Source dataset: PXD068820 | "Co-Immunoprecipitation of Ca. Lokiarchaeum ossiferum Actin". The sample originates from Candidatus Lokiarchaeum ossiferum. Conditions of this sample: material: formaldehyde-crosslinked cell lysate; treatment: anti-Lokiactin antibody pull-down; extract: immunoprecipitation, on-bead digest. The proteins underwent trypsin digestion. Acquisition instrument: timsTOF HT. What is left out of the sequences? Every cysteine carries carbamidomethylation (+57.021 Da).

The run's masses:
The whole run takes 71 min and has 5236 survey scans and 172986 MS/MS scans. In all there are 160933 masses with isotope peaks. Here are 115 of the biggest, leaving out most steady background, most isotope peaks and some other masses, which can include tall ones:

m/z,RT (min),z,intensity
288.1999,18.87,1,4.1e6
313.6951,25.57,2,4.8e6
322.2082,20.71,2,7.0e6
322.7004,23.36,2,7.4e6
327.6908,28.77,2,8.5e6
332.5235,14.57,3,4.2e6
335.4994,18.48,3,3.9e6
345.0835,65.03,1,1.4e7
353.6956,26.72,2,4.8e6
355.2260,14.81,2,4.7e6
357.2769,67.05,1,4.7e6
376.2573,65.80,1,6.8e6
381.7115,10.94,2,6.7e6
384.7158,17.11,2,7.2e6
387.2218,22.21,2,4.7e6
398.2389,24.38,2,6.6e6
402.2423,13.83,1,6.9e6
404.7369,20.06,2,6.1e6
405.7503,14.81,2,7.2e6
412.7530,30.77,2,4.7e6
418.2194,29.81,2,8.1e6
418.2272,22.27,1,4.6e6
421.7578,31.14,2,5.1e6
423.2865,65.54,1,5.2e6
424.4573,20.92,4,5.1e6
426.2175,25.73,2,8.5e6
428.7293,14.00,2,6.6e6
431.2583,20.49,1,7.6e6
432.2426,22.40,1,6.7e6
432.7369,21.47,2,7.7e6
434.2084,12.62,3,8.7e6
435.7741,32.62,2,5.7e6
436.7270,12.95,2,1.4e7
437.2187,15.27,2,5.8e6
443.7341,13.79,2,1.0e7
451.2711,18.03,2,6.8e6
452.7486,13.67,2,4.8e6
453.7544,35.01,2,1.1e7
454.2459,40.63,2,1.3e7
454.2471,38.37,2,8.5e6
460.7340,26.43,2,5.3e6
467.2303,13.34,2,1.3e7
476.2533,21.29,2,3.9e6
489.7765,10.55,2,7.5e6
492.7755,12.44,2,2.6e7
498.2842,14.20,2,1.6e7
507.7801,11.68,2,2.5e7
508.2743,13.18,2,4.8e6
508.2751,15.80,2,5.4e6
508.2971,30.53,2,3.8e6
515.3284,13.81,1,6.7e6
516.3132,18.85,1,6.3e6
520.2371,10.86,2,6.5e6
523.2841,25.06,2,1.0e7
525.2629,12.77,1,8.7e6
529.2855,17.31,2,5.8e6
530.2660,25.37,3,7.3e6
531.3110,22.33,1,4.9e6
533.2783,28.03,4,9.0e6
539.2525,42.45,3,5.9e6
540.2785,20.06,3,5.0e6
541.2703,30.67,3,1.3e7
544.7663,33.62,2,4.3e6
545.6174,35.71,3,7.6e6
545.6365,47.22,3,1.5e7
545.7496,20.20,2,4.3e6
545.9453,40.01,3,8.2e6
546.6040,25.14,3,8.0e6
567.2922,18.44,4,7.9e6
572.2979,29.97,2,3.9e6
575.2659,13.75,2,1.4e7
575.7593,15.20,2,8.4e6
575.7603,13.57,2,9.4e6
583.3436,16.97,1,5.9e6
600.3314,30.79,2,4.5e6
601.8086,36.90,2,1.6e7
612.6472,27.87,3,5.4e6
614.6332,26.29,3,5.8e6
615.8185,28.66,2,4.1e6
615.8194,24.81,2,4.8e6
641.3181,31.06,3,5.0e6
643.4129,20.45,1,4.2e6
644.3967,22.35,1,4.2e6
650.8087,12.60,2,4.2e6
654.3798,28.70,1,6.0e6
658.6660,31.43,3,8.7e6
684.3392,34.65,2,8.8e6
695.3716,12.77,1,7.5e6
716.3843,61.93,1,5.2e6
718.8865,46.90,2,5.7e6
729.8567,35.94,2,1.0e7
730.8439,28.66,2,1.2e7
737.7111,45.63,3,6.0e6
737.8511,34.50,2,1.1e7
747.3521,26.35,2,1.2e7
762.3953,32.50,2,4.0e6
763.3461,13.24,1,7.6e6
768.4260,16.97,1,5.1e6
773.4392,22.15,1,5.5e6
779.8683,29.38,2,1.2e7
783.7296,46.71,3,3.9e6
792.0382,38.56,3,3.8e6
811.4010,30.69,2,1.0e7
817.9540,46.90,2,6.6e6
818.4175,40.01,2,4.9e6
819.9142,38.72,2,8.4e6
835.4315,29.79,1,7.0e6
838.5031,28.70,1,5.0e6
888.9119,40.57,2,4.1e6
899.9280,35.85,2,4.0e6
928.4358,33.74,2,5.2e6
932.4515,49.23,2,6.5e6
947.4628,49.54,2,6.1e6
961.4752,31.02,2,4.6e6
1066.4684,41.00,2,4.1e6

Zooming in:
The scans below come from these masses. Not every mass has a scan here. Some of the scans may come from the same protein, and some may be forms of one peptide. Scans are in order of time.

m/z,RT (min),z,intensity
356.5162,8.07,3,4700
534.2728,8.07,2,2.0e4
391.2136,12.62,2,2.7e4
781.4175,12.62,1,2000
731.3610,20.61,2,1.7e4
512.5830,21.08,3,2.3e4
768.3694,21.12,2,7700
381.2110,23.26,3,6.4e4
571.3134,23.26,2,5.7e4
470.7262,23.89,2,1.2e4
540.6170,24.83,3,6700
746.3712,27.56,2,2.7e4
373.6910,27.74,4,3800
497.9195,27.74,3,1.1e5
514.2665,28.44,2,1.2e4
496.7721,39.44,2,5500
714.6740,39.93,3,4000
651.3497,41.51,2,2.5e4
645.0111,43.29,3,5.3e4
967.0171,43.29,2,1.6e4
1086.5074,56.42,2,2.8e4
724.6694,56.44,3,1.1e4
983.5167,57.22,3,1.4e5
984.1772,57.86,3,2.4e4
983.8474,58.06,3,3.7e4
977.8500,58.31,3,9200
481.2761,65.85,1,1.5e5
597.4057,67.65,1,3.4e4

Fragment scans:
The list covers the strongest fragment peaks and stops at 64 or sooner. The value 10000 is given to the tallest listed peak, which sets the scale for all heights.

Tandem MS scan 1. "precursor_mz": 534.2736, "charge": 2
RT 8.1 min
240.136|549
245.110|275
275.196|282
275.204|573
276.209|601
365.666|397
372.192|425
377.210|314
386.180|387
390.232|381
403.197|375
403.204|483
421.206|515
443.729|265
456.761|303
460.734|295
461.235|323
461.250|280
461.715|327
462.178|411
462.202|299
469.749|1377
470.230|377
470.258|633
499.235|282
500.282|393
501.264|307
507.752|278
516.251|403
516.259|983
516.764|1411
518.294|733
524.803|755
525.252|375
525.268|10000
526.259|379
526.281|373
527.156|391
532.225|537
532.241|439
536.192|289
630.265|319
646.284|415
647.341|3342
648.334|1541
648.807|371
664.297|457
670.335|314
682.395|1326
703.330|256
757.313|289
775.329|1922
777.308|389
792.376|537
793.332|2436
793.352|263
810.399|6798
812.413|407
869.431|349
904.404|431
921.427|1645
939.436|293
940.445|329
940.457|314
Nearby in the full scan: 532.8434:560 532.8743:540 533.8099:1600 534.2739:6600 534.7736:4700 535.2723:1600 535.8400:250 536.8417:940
Fragment ions: 275.204 y2 +KK | 390.232 y3 +D | 518.294 y4 +Q | 647.341 y5 +E | 810.399 y6 +Y | 469.749 y7++ +K | 421.206 b3 +EKY | 793.332 b6 +EQD | 921.427 b7 +K | 500.282 y4-H2O | 501.264 y4-NH3 | 792.376 y6-H2O | 461.235 y7-NH3++ | 240.136 b2-H2O | 403.197 b3-H2O | 532.241 b4-H2O | 775.329 b6-H2O | 904.404 b7-NH3 | 525.268 parent-H2O++
Interpretation: EKYEQDKK (prob. 0.99)
Source protein: Uncharacterized protein (NEF87_004051, A0ABY6HWK5)

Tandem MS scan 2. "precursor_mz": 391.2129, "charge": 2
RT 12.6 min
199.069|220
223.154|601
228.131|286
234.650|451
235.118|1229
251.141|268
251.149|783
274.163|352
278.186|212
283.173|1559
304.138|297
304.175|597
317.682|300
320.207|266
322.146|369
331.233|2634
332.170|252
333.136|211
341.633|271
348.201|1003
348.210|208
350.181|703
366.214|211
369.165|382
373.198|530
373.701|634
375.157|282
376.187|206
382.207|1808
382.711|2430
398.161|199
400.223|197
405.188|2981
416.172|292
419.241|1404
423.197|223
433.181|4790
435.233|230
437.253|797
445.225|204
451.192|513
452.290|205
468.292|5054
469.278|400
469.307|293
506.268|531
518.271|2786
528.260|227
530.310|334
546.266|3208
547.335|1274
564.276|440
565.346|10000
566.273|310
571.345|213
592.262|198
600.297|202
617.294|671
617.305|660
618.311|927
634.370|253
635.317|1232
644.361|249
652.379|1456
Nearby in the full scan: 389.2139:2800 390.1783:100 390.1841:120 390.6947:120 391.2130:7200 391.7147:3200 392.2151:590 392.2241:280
Fragment ions: 331.233 y3 +LAK | 468.292 y4 +H | 234.650 y4++ | 565.346 y5 +P | 283.173 y5++ | 652.379 y6 +S | 451.192 b4 | 564.276 b5 +L | 635.317 b6 +A | 634.370 y6-H2O | 317.682 y6-H2O++ | 199.069 b2-H2O | 433.181 b4-H2O | 546.266 b5-H2O | 617.305 b6-H2O | 423.197 a4 | 382.207 parent-H2O++ | 223.154 internal-HL-CO | 235.118 internal-PH | 251.149 internal-HL | 348.201 internal-PHL | 419.241 internal-PHLA | 435.233 internal-SPHL
Interpretation: ESPHLAK (prob. 0.99)
Source protein: Uncharacterized protein (NEF87_004051, A0ABY6HWK5)

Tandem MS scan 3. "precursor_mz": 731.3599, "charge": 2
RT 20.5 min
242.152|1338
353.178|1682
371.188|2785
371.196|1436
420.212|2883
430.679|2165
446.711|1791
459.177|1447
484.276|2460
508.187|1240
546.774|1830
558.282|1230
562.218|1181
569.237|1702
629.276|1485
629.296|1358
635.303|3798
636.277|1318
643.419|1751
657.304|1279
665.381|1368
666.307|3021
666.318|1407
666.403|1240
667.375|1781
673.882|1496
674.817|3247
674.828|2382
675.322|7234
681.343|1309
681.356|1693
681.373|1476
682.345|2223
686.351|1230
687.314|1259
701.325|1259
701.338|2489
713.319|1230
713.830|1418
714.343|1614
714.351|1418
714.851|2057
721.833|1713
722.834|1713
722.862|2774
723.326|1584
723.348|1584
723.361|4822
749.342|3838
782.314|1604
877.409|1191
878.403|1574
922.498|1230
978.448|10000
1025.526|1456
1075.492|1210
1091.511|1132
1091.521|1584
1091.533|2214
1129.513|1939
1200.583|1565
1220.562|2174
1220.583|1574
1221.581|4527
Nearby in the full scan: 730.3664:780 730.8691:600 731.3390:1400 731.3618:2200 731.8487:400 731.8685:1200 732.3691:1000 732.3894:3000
Fragment ions: 420.212 y4 | 635.303 y6 +SQ | 749.342 y7 +N | 877.409 y8 +Q | 978.448 y9 +T | 1091.533 y10 +L | 1220.583 y11 +E | 674.817 y12++ +Q | 242.152 b2 +IQ | 371.196 b3 +E | 484.276 b4 +L | 1200.583 b11 | 666.307 y12-NH3++ | 353.178 b3-H2O | 722.862 parent-NH3++ | 723.361 parent-NH3++ isotope
Interpretation: IQELTQNSQSADK (prob. 0.99)
Source protein: Chromosome partition protein Smc (NEF87_000731, A0ABY6HPH9)

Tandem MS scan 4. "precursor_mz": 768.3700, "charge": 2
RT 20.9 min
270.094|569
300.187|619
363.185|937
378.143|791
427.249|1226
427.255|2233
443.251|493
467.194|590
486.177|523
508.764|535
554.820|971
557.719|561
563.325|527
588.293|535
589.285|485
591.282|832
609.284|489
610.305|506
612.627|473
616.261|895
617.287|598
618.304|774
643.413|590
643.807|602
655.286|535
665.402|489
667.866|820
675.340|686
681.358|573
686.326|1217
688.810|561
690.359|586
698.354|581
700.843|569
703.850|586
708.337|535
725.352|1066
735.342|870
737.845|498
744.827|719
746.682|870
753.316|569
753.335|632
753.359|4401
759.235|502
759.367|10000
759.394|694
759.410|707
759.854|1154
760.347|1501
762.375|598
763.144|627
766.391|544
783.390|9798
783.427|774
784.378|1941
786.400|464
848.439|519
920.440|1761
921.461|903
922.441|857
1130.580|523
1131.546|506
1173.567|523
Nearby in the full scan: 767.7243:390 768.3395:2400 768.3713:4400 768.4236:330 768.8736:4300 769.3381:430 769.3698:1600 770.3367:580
Fragment ions: 363.185 y3 +SEK | 589.285 y5 +PE | 686.326 y6 +P | 783.390 y7 +P | 920.440 y8 +H | 675.340 y12++ | 703.850 y13++ +G | 753.359 b7 | 1173.567 b11 | 508.764 y9-NH3++ | 486.177 b5-NH3 | 735.342 b7-H2O | 759.367 parent-H2O++ | 759.854 parent-NH3++
Interpretation: EGTTNLHPPPESEK (prob. 0.99)
Source protein: Uncharacterized protein (NEF87_004051, A0ABY6HWK5)

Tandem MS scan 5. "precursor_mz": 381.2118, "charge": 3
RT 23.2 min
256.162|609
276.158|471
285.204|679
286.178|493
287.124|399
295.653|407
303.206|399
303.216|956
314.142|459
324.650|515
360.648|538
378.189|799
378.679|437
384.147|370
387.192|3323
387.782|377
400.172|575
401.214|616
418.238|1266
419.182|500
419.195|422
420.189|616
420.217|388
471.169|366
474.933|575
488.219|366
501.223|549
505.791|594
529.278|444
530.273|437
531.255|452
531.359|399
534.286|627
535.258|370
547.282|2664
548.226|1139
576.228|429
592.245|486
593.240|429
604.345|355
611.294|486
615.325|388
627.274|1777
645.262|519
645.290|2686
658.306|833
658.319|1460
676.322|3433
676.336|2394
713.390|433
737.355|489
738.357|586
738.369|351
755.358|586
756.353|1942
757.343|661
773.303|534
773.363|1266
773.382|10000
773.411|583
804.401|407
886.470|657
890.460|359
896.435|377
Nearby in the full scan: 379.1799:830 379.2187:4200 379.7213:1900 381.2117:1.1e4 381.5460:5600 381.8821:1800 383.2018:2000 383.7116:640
Fragment ions: 303.216 y2 +RK | 418.238 y3 +D | 547.282 y4 +E | 676.322 y5 +E | 773.382 y6 +P | 387.192 y6++ | 886.470 y7 +I | 256.162 b3 +LAA | 285.204 y2-H2O | 401.214 y3-NH3 | 529.278 y4-H2O | 658.319 y5-H2O | 755.358 y6-H2O | 756.353 y6-NH3 | 378.189 y6-H2O++ | 378.679 y6-NH3++ | 471.169 internal-PEED | 627.274 internal-PEEDR
Interpretation: LAAIPEEDRK (prob. 0.99)
Source protein: Uncharacterized protein (NEF87_004051, A0ABY6HWK5)

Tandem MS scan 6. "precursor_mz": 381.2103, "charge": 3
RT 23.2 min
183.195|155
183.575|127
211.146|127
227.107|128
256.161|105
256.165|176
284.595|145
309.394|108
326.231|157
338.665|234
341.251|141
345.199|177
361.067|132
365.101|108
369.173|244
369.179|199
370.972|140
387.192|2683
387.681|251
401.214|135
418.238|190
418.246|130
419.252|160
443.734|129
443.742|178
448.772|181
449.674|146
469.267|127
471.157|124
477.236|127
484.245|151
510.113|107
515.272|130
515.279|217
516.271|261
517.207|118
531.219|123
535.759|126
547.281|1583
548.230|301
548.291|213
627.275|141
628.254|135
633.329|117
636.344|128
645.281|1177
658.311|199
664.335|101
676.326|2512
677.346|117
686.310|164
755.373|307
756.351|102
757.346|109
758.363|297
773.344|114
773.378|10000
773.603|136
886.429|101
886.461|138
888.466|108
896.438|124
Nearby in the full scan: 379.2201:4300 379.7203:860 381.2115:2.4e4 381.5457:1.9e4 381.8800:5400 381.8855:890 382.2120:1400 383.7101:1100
The same precursor as scan 5 and at about the same time. Shared peaks include scan 5's b3, y3, y4, y5, y6, y6++ and y7.
Fragment ions: 418.238 y3 +DRK | 547.281 y4 +E | 676.326 y5 +E | 338.665 y5++ | 773.378 y6 +P | 387.192 y6++ | 886.461 y7 +I | 443.734 y7++ | 256.165 b3 +LAA | 401.214 y3-NH3 | 658.311 y5-H2O | 755.373 y6-H2O | 756.351 y6-NH3 | 627.275 internal-PEEDR
Interpretation: LAAIPEEDRK (prob. 0.99)
Source protein: Uncharacterized protein (NEF87_004051, A0ABY6HWK5)

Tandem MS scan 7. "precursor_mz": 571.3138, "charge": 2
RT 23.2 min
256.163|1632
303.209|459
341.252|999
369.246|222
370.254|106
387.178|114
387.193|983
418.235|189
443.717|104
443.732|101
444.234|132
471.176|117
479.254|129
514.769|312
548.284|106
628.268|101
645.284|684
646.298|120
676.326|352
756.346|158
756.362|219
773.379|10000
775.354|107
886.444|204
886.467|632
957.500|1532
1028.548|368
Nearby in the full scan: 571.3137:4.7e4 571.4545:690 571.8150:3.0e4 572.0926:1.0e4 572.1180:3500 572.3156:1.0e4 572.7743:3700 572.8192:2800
The same neutral mass as scan 5, in a different charge state and at about the same time. Recurring here: that scan's b3, y2, y3, y5, y6, y6++ and y7.
Fragment ions: 303.209 y2 +RK | 418.235 y3 +D | 676.326 y5 +EE | 773.379 y6 +P | 387.193 y6++ | 886.467 y7 +I | 443.732 y7++ | 957.500 y8 +A | 479.254 y8++ | 1028.548 y9 +A | 514.769 y9++ | 256.163 b3 +LAA | 369.246 b4 +I | 756.346 y6-NH3 | 341.252 a4 | 471.176 internal-PEED
Interpretation: LAAIPEEDRK (prob. 0.99)
Source protein: Uncharacterized protein (NEF87_004051, A0ABY6HWK5)

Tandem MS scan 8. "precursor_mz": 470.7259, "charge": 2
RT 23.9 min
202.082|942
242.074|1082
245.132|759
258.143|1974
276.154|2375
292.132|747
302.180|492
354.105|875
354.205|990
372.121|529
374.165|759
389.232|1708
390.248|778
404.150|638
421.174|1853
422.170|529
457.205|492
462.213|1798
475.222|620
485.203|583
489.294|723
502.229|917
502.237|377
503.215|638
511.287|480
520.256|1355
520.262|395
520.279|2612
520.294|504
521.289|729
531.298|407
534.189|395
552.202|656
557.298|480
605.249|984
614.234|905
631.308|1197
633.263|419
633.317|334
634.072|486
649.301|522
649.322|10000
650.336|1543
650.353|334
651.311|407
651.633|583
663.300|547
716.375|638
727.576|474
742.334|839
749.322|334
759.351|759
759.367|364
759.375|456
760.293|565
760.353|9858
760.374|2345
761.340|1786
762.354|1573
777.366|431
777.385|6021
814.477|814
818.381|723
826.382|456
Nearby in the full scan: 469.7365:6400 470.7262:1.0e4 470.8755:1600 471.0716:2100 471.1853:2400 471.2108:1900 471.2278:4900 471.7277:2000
Fragment ions: 276.154 y2 +EK | 389.232 y3 +L | 520.279 y4 +M | 649.322 y5 +E | 777.385 y6 +Q | 292.132 b2 +YQ | 421.174 b3 +E | 552.202 b4 +M | 258.143 y2-H2O | 631.308 y5-H2O | 759.367 y6-H2O | 760.353 y6-NH3 | 404.150 b3-NH3 | 462.213 parent-NH3++ | 245.132 internal-ML | 502.229 internal-QEML | 503.215 internal-EMLE
Interpretation: YQEMLEK (prob. 0.98)
Source protein: Chromosome partition protein Smc (NEF87_000731, A0ABY6HPH9)

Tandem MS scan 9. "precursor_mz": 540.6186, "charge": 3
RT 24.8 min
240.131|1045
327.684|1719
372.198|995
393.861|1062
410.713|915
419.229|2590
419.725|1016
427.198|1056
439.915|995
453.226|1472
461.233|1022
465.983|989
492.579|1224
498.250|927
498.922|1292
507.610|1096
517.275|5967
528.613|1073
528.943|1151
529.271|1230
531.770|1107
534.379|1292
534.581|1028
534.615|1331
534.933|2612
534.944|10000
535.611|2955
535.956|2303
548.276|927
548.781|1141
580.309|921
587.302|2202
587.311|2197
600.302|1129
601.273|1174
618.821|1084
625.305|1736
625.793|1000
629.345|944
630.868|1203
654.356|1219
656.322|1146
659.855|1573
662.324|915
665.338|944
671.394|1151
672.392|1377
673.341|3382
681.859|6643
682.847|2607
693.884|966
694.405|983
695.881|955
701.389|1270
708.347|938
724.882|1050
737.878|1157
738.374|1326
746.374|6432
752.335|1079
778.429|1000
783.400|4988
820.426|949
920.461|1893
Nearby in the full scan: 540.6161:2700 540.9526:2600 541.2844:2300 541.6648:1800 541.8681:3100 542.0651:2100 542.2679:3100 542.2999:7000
Fragment ions: 654.356 y6 | 327.684 y6++ | 783.400 y7 +E | 920.461 y8 +H | 517.275 y9++ +L | 625.305 y11++ +TD | 681.859 y12++ +I | 746.374 y13++ +E | 587.302 b5 | 419.229 b7++ +LH | 548.276 b9++ +EE | 673.341 b11++ +IH | 240.131 b2-H2O | 820.426 b7-NH3 | 410.713 b7-NH3++ | 534.615 parent-H2O+++ | 534.944 parent-NH3+++ | 548.781 b9++ isotope
Interpretation: KEITDLHEEIHAGK (prob. 0.99)
Source protein: Uncharacterized protein (NEF87_004051, A0ABY6HWK5)

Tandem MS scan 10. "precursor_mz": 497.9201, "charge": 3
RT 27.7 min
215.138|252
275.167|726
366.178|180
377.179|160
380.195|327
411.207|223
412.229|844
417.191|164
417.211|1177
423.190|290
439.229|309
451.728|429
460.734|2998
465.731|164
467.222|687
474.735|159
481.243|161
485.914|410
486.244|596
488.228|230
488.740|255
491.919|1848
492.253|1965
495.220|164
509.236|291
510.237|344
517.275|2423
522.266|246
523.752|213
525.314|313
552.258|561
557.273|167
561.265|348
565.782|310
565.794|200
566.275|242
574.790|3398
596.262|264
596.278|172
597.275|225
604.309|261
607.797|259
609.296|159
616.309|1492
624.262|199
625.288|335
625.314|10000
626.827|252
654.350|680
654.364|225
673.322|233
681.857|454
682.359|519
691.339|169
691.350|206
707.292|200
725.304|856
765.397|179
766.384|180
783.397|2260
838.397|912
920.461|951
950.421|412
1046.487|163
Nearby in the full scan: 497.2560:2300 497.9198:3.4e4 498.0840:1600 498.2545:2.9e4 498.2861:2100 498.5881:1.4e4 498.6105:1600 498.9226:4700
Against scan 9, the neutral mass is about 128.10 Da lighter. The peaks in common include scan 9's y6, y7, y8, y9++, y11++ and y12++. Moved by the same mass, divided by the ion's charge: scan 9's b11++ to 609.296 (b10++ here).
Fragment ions: 275.167 y3 +AGK | 412.229 y4 +H | 525.314 y5 +I | 654.350 y6 +E | 783.397 y7 +E | 920.461 y8 +H | 460.734 y8++ | 517.275 y9++ +L | 574.790 y10++ +D | 625.314 y11++ +T | 417.211 y11+++ | 681.857 y12++ +I | 838.397 b7 | 609.296 b10++ +EIH | 673.322 b12++ +AG | 765.397 y7-H2O | 766.384 y7-NH3 | 451.728 y8-H2O++ | 565.782 y10-H2O++ | 566.275 y10-NH3++ | 616.309 y11-H2O++ | 691.339 b6-H2O | 215.138 a2 | 491.919 parent-H2O+++ | 492.253 parent-NH3+++ | 366.178 internal-DLH | 380.195 internal-LHE | 467.222 internal-TDLH | 495.220 internal-DLHE | 509.236 internal-LHEE | 682.359 y12++ isotope
Interpretation: EITDLHEEIHAGK (prob. 0.99)
Source protein: Uncharacterized protein (NEF87_004051, A0ABY6HWK5)

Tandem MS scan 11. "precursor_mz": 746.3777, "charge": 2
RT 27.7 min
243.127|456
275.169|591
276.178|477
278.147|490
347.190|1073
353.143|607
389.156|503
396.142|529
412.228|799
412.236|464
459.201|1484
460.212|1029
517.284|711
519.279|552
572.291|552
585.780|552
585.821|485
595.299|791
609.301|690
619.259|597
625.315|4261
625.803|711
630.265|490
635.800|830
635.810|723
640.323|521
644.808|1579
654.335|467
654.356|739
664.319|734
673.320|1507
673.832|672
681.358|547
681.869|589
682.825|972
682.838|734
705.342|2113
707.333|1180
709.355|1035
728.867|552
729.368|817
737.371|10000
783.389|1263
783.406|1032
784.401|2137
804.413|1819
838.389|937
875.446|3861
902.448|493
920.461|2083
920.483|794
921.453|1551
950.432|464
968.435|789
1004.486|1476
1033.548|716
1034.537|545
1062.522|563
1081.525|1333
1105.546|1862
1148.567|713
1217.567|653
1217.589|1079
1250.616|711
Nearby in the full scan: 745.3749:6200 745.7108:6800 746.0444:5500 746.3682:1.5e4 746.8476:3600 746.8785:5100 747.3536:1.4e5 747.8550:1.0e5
The same neutral mass as scan 10, in a different charge state and at about the same time. Recurring here: scan 10's b12++, y3, y4, y6, y7, y8, y9++ and y11++.
Fragment ions: 275.169 y3 +AGK | 412.228 y4 +H | 654.356 y6 +EI | 783.406 y7 +E | 920.461 y8 +H | 1033.548 y9 +L | 517.284 y9++ | 1148.567 y10 +D | 625.315 y11++ +T | 459.201 b4 | 572.291 b5 +L | 709.355 b6 +H | 838.389 b7 +E | 1217.589 b10 +EIH | 609.301 b10++ | 644.808 b11++ +A | 673.320 b12++ +G | 902.448 y8-H2O | 1062.522 b9-H2O | 635.810 b11-H2O++ | 664.319 b12-H2O++ | 681.358 a6 | 737.371 parent-H2O++
Interpretation: EITDLHEEIHAGK (prob. 0.99)
Source protein: Uncharacterized protein (NEF87_004051, A0ABY6HWK5)
Looks chimeric with: GETTTEAVDAATAEK/2 at m/z 747.35, with 347.190 y3 | 519.279 y5 | 619.259 b6 | 705.342 y7 | 804.413 y8 | 875.446 y9 | 1004.486 y10

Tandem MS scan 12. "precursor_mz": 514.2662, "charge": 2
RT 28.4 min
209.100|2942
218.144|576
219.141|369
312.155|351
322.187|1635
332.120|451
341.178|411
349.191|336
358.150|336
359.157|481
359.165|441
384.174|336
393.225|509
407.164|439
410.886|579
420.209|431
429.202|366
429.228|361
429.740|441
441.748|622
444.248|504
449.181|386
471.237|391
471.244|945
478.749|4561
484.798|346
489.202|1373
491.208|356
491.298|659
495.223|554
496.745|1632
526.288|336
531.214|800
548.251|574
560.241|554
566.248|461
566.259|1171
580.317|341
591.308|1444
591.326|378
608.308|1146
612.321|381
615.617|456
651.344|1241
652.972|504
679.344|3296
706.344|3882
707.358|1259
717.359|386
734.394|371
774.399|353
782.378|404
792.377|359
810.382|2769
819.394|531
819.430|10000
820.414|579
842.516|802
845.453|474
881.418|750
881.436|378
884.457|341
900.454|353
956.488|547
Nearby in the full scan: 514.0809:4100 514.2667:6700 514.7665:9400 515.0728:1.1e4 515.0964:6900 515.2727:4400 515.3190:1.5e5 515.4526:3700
Fragment ions: 349.191 y3 +MAK | 591.326 y5 +EL | 706.344 y6 +D | 819.430 y7 +L | 956.488 y8 +H | 478.749 y8++ | 209.100 b2 +AH | 322.187 b3 +L | 566.259 b5 +DE | 679.344 b6 +L | 810.382 b7 +M | 881.418 b8 +A | 548.251 b5-H2O | 792.377 b7-H2O | 651.344 a6 | 471.244 internal-LDEL | 489.202 internal-DELM | 495.223 internal-HLDE
Interpretation: AHLDELMAK (prob. 0.99)
Source protein: Chromosome partition protein Smc (NEF87_000731, A0ABY6HPH9)

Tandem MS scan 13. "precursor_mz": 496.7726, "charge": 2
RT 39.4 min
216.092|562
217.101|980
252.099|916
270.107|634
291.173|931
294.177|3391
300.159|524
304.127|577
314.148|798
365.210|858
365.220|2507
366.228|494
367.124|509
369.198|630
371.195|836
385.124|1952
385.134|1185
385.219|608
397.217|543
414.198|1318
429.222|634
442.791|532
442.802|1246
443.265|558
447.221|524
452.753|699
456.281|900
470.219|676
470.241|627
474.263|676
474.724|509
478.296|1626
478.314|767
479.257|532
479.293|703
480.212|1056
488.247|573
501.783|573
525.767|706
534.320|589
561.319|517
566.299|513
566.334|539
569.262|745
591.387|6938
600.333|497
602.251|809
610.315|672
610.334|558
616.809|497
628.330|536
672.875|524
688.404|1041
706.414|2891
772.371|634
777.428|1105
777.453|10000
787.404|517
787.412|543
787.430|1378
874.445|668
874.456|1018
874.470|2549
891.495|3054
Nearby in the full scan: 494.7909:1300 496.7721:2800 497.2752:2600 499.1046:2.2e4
Fragment ions: 294.177 y2 +FK | 365.220 y3 +A | 591.387 y5 +LI | 706.414 y6 +D | 777.453 y7 +A | 891.495 y8 +N | 628.330 b6 | 688.404 y6-H2O | 874.470 y8-NH3 | 270.107 b3-NH3 | 385.134 b4-NH3 | 610.315 b6-H2O | 600.333 a6 | 414.198 internal-NADL
Interpretation: TNADLIAFK (prob. 0.99)
Source protein: Chromosome partition protein Smc (NEF87_000731, A0ABY6HPH9)

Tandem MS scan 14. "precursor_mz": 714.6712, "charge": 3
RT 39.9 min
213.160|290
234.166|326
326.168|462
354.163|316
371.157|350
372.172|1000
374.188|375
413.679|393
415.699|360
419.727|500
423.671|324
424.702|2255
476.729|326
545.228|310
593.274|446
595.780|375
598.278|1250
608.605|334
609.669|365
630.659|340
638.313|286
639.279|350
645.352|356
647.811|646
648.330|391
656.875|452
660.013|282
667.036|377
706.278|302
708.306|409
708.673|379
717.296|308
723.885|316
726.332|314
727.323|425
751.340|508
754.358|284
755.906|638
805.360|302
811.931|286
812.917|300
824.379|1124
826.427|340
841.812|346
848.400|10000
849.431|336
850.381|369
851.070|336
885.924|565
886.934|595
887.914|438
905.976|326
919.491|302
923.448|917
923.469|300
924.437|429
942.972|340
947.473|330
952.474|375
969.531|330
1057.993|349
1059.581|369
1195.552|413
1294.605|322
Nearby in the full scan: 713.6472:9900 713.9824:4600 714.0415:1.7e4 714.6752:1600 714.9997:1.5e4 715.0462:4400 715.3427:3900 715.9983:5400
Fragment ions: none
Interpretation: unidentified

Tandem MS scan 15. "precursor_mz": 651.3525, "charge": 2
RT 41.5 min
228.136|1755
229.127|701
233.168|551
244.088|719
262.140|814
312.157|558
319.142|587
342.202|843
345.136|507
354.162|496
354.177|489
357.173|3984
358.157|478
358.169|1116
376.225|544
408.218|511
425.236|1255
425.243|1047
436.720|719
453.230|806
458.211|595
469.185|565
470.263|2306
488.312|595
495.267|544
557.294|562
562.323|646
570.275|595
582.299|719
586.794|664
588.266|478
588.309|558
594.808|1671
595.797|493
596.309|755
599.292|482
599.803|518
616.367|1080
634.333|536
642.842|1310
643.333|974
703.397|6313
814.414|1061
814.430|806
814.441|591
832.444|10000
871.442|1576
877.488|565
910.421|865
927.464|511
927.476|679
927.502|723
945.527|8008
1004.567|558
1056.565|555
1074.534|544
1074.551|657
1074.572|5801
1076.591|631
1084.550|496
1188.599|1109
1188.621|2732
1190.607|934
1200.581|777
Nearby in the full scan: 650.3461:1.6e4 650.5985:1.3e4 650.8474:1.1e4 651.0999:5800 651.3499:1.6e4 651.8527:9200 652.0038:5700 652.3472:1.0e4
Fragment ions: 262.140 y2 +DK | 488.312 y4 +LL | 616.367 y5 +Q | 703.397 y6 +S | 832.444 y7 +E | 945.527 y8 +L | 1074.572 y9 +E | 1188.621 y10 +N | 594.808 y10++ | 228.136 b2 +IN | 357.173 b3 +E | 470.263 b4 +L | 927.476 b8 | 814.430 y7-H2O | 408.218 y7-NH3++ | 927.502 y8-H2O | 1056.565 y9-H2O | 453.230 b4-NH3 | 642.842 parent-NH3++ | 342.202 internal-LLD
Interpretation: INELESQLLDK (prob. 0.99)
Source protein: Chromosome partition protein Smc (NEF87_000731, A0ABY6HPH9)

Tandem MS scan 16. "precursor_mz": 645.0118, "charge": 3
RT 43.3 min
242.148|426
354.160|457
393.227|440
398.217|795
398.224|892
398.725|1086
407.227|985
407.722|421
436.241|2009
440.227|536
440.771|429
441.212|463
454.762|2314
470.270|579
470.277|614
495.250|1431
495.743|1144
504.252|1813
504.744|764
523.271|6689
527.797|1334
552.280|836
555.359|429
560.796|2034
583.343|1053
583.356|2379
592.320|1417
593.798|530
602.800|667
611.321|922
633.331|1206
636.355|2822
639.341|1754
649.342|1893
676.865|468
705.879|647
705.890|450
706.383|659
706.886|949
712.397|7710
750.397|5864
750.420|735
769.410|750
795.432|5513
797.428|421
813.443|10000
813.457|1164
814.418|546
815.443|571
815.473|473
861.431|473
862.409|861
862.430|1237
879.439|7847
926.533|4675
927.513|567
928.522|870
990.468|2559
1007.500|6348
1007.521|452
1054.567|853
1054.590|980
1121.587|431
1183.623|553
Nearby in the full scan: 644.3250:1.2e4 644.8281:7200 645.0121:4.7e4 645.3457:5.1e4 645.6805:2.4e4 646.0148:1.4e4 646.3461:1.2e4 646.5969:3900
Fragment ions: 436.241 y4 | 523.271 y5 +S | 636.355 y6 +I | 750.397 y7 +N | 879.439 y8 +E | 440.227 y8++ | 1007.500 y9 +Q | 504.252 y9++ | 560.796 y10++ +L | 611.321 y11++ +T | 470.270 b4 | 583.356 b5 +L | 712.397 b6 +E | 813.443 b7 +T | 407.227 b7++ | 926.533 b8 +L | 1054.590 b9 +Q | 527.797 b9++ | 1183.623 b10 +E | 592.320 b10++ | 649.342 b11++ +N | 705.879 b12++ +I | 861.431 y8-H2O | 862.409 y8-NH3 | 990.468 y9-NH3 | 495.250 y9-H2O++ | 495.743 y9-NH3++ | 552.280 y10-NH3++ | 602.800 y11-NH3++ | 795.432 b7-H2O | 398.224 b7-H2O++ | 454.762 b8-H2O++ | 555.359 a5 | 639.341 parent-NH3+++ | 242.148 internal-LQ | 706.383 b12++ isotope | 706.886 b12++ 2nd isotope
Interpretation: RLAELETLQENISSTTK (prob. 0.99)
Source protein: Uncharacterized protein (NEF87_004051, A0ABY6HWK5)

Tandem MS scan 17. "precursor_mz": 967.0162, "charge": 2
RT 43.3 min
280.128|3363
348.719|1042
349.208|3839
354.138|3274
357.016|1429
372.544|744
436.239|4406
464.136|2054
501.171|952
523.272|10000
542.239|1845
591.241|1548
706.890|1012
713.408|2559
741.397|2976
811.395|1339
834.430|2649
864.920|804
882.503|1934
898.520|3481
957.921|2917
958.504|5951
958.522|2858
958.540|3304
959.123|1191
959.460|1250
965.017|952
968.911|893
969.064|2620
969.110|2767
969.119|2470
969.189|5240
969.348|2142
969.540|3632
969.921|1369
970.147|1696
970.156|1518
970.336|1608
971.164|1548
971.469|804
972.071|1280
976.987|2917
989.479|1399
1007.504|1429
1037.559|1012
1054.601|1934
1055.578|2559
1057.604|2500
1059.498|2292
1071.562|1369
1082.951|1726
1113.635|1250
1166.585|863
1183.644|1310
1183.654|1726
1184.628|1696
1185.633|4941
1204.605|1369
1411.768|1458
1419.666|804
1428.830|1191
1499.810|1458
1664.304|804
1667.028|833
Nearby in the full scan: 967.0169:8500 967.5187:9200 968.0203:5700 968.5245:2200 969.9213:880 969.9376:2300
Same neutral mass as scan 16, in a different charge state and at about the same time. Recurring here: that scan's b9, b10, y4, y5 and y9.
Fragment ions: 349.208 y3 +TTK | 436.239 y4 +S | 523.272 y5 +S | 1007.504 y9 | 1054.601 b9 | 1183.644 b10 +E | 989.479 y9-H2O | 1204.605 y11-NH3 | 1037.559 b9-NH3 | 1166.585 b10-NH3 | 834.430 b15-H2O++ | 958.504 parent-NH3++
Interpretation: RLAELETLQENISSTTK (prob. 0.90)
Source protein: Uncharacterized protein (NEF87_004051, A0ABY6HWK5)

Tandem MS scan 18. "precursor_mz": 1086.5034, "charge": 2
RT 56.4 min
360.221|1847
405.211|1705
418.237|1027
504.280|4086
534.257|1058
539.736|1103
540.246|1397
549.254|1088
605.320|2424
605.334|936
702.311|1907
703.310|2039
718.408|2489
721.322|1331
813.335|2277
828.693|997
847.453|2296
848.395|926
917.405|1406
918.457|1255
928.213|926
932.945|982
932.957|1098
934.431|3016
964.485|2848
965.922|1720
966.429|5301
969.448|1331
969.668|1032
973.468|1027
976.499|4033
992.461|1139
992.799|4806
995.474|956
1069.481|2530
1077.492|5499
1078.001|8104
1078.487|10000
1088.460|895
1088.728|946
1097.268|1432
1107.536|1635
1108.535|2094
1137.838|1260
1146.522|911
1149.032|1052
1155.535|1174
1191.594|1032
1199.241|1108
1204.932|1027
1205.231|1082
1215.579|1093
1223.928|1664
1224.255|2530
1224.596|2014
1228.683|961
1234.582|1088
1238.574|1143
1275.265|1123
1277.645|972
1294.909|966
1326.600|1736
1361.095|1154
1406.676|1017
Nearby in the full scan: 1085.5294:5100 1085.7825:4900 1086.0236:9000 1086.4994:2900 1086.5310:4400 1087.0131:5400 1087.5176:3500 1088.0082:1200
Fragment ions: 360.221 y3 +NVK | 504.280 y5 +SG | 605.320 y6 +T | 718.408 y7 +L | 847.453 y8 +E | 976.499 y9 +E | 1107.536 y10 +M | 1238.574 y11 +M | 965.922 y17++ | 405.211 b3 +QLY | 534.257 b4 +E | 934.431 b8 | 702.311 b6-NH3 | 917.405 b8-NH3 | 1077.492 parent-H2O++ | 1078.001 parent-NH3++ | 1108.535 y10 isotope
Interpretation: QLYENAQSMMEELTSGNVK (prob. 0.99)
Source protein: Uncharacterized protein (NEF87_004051, A0ABY6HWK5)

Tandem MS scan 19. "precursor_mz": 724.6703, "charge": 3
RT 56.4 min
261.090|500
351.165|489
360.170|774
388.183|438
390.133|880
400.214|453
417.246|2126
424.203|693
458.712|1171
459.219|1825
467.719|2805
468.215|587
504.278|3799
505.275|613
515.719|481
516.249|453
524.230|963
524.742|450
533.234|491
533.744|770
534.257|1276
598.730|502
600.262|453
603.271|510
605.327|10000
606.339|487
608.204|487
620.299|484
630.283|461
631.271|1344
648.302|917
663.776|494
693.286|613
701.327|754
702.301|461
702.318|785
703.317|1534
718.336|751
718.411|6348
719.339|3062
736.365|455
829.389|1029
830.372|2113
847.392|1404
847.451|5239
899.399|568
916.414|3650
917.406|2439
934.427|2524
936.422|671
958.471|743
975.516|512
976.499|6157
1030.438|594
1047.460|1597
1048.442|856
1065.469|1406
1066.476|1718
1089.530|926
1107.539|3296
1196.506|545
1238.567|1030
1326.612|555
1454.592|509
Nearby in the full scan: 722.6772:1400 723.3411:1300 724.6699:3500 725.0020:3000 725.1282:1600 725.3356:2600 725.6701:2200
The same neutral mass as scan 18, at another charge and at about the same time. The peaks in common include scan 18's b8, y5, y6, y7, y8, y9, y10 and y11.
Fragment ions: 417.246 y4 | 504.278 y5 +S | 605.327 y6 +T | 718.411 y7 +L | 847.451 y8 +E | 976.499 y9 +E | 1107.539 y10 +M | 1238.567 y11 +M | 534.257 b4 | 648.302 b5 +N | 719.339 b6 +A | 847.392 b7 +Q | 934.427 b8 +S | 1065.469 b9 +M | 1196.506 b10 +M | 1454.592 b12 +EE | 400.214 y4-NH3 | 1089.530 y10-H2O | 718.336 y13-H2O++ | 388.183 b3-NH3 | 516.249 b4-H2O | 630.283 b5-H2O | 631.271 b5-NH3 | 701.327 b6-H2O | 702.301 b6-NH3 | 829.389 b7-H2O | 830.372 b7-NH3 | 916.414 b8-H2O | 917.406 b8-NH3 | 1047.460 b9-H2O | 1048.442 b9-NH3 | 261.090 internal-ME | 390.133 internal-MEE | 1066.476 b9 isotope
Interpretation: QLYENAQSMMEELTSGNVK (prob. 0.99)
Source protein: Uncharacterized protein (NEF87_004051, A0ABY6HWK5)

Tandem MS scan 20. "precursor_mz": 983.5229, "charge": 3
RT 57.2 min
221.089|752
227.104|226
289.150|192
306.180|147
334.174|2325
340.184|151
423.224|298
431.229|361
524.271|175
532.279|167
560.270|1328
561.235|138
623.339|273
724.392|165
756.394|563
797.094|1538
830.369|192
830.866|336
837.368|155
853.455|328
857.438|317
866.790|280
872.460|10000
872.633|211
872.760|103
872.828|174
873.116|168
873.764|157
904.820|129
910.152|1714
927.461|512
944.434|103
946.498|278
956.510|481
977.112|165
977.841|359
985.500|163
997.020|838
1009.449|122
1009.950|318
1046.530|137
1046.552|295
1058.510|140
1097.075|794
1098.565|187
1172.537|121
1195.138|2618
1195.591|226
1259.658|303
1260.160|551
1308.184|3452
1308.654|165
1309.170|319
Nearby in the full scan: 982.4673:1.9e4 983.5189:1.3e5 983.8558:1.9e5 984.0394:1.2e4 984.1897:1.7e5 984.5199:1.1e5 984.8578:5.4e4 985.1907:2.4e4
Fragment ions: 853.455 y16++ | 946.498 y17++ +W | 997.020 y18++ +T | 1046.552 y19++ +V | 1097.075 y20++ +T | 1195.138 y22++ +PV | 1259.658 y23++ +E | 1308.184 y24++ +P | 872.460 y24+++ | 910.152 y25+++ +L | 221.089 b2 +GY | 334.174 b3 +L | 431.229 b4 +P | 560.270 b5 +E | 756.394 b7 +PV | 857.438 b8 +T | 956.510 b9 +V | 306.180 a3 | 532.279 a5 | 977.841 parent-NH3+++ | 227.104 internal-PE | 423.224 internal-PEPV | 524.271 internal-PEPVT | 623.339 internal-PEPVTV | 1260.160 y23++ isotope
Interpretation: GYLPEPVTVTWNSGTLTNGVRTFPSVR (prob. 0.90)

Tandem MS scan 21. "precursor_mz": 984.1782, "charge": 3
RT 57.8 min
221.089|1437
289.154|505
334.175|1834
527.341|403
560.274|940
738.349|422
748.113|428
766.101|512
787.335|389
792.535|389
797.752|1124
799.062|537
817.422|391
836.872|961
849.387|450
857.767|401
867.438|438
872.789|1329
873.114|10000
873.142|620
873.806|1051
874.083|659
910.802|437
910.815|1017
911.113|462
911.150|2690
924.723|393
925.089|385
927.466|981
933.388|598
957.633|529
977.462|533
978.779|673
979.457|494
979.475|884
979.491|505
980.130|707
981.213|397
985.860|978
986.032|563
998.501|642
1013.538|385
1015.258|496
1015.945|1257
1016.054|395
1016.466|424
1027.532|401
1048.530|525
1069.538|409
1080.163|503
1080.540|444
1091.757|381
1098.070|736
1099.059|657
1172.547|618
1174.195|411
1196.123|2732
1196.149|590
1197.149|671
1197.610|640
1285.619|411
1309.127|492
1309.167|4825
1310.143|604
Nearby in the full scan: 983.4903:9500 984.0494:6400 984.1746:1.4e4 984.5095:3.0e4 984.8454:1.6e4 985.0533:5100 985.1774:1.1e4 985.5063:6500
Fragment ions: 1098.070 y20++ | 1196.123 y22++ +PV | 1309.167 y24++ +PE | 873.114 y24+++ | 910.815 y25+++ +L | 221.089 b2 +GY | 334.175 b3 +L | 560.274 b5 +PE | 911.150 y25+++ isotope
Interpretation: GYLPEPVTVTWN[Deamidated]SGTLTN[Deamidated]GVRTFPSVR (prob. 0.40)

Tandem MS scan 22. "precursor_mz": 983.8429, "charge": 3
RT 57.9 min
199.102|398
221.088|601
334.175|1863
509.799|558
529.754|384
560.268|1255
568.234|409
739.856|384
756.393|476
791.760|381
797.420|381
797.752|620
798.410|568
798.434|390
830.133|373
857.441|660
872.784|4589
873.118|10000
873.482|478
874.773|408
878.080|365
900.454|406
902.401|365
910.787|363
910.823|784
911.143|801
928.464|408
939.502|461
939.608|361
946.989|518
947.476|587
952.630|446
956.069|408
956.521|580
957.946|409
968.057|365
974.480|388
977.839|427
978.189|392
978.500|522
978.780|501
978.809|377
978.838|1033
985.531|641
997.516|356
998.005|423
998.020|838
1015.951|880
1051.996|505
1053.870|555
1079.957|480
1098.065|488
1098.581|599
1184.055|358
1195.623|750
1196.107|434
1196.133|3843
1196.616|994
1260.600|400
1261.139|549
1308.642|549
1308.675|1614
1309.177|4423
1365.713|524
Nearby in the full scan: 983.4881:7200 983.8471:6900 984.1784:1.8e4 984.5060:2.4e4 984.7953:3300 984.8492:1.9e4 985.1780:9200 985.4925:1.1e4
Relative to scan 20, the neutral mass is about 0.96 Da heavier. Shared peaks include that scan's b2, b3, b5, b7, b8 and b9. Shifted by that mass, divided by the ion's charge: that scan's y17++ to 946.989, y18++ to 997.516, y22++ to 1195.623, y24++ to 1308.675, y24+++ to 872.784.
Fragment ions: 509.799 y9++ | 946.989 y17++ | 997.516 y18++ +T | 1195.623 y22++ | 1308.675 y24++ +PE | 872.784 y24+++ | 221.088 b2 +GY | 334.175 b3 +L | 560.268 b5 +PE | 756.393 b7 +PV | 857.441 b8 +T | 956.521 b9 +V | 977.839 parent-H2O+++ | 873.118 y24+++ isotope | 998.020 y18++ isotope | 1309.177 y24++ isotope
Interpretation: GYLPEPVTVTWNSGTLTN[Deamidated]GVRTFPSVR (prob. 0.80); or GYLPEPVTVTWN[Deamidated]SGTLTNGVRTFPSVR (prob. 0.05)

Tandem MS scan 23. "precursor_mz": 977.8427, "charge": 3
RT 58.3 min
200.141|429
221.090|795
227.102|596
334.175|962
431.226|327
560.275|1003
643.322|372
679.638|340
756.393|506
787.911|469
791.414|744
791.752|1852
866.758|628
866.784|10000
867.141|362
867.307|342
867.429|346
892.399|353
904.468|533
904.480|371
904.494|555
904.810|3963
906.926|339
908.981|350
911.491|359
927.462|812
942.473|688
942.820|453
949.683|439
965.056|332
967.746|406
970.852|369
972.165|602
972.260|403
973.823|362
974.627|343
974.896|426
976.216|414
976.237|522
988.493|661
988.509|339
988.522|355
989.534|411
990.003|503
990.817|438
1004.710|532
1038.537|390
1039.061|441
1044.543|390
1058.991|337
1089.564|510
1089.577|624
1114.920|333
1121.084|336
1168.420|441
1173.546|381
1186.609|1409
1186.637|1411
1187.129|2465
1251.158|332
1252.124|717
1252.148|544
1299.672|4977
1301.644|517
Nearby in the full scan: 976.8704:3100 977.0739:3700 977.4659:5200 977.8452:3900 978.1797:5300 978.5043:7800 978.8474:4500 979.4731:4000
Fragment ions: 787.911 y15++ | 988.509 y18++ +TWN | 1186.609 y22++ | 1251.158 y23++ +E | 1299.672 y24++ +P | 866.784 y24+++ | 904.480 y25+++ +L | 221.090 b2 +GY | 334.175 b3 +L | 431.226 b4 +P | 560.275 b5 +E | 756.393 b7 +PV | 972.165 parent-NH3+++
Interpretation: GYLPEPVTVTWNSGTLTN[Ammonia-loss]GVRTFPSVR (prob. 0.25)

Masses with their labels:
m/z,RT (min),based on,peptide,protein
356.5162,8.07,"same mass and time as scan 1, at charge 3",EKYEQDKK,Uncharacterized protein (A0ABY6HWK5)
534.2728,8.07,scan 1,EKYEQDKK,Uncharacterized protein (A0ABY6HWK5)
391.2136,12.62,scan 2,ESPHLAK,Uncharacterized protein (A0ABY6HWK5)
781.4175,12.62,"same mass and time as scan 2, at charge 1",ESPHLAK,Uncharacterized protein (A0ABY6HWK5)
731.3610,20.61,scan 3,IQELTQNSQSADK,Chromosome partition protein Smc (A0ABY6HPH9)
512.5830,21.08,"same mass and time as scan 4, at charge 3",EGTTNLHPPPESEK,Uncharacterized protein (A0ABY6HWK5)
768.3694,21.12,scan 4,EGTTNLHPPPESEK,Uncharacterized protein (A0ABY6HWK5)
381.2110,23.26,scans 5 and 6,LAAIPEEDRK,Uncharacterized protein (A0ABY6HWK5)
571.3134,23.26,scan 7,LAAIPEEDRK,Uncharacterized protein (A0ABY6HWK5)
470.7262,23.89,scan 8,YQEMLEK,Chromosome partition protein Smc (A0ABY6HPH9)
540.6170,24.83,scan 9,KEITDLHEEIHAGK,Uncharacterized protein (A0ABY6HWK5)
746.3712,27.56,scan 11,EITDLHEEIHAGK,Uncharacterized protein (A0ABY6HWK5)
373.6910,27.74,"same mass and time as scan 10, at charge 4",EITDLHEEIHAGK,Uncharacterized protein (A0ABY6HWK5)
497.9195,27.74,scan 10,EITDLHEEIHAGK,Uncharacterized protein (A0ABY6HWK5)
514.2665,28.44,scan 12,AHLDELMAK,Chromosome partition protein Smc (A0ABY6HPH9)
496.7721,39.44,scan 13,TNADLIAFK,Chromosome partition protein Smc (A0ABY6HPH9)
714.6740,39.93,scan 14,unlabelled,-
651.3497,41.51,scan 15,INELESQLLDK,Chromosome partition protein Smc (A0ABY6HPH9)
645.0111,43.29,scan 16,RLAELETLQENISSTTK,Uncharacterized protein (A0ABY6HWK5)
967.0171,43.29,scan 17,RLAELETLQENISSTTK,Uncharacterized protein (A0ABY6HWK5)
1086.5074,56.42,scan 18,QLYENAQSMMEELTSGNVK,Uncharacterized protein (A0ABY6HWK5)
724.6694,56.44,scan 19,QLYENAQSMMEELTSGNVK,Uncharacterized protein (A0ABY6HWK5)
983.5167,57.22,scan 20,GYLPEPVTVTWNSGTLTNGVRTFPSVR,-
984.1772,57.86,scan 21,GYLPEPVTVTWN[Deamidated]SGTLTN[Deamidated]GVRTFPSVR (only a guess),-
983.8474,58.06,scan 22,GYLPEPVTVTWNSGTLTN[Deamidated]GVRTFPSVR (site uncertain),-
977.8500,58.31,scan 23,GYLPEPVTVTWNSGTLTN[Ammonia-loss]GVRTFPSVR (only a guess),-
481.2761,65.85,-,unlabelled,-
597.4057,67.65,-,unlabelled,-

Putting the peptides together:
- Scans 1, 2, 4, 5, 6, 7, 9, 10, 11, 16, 17, 18 and 19: 8 peptides of Uncharacterized protein (NEF87_004051, A0ABY6HWK5). These scans cover residues 8-21, 50-78, 87-103, 110-116, 123-130 and 155-168 of its 488 residues.
- Scans 3, 8, 12, 13 and 15: 5 peptides of Chromosome partition protein Smc (NEF87_000731, A0ABY6HPH9). These scans cover residues 303-313, 317-329, 336-344, 352-358 and 365-373 of its 452 residues.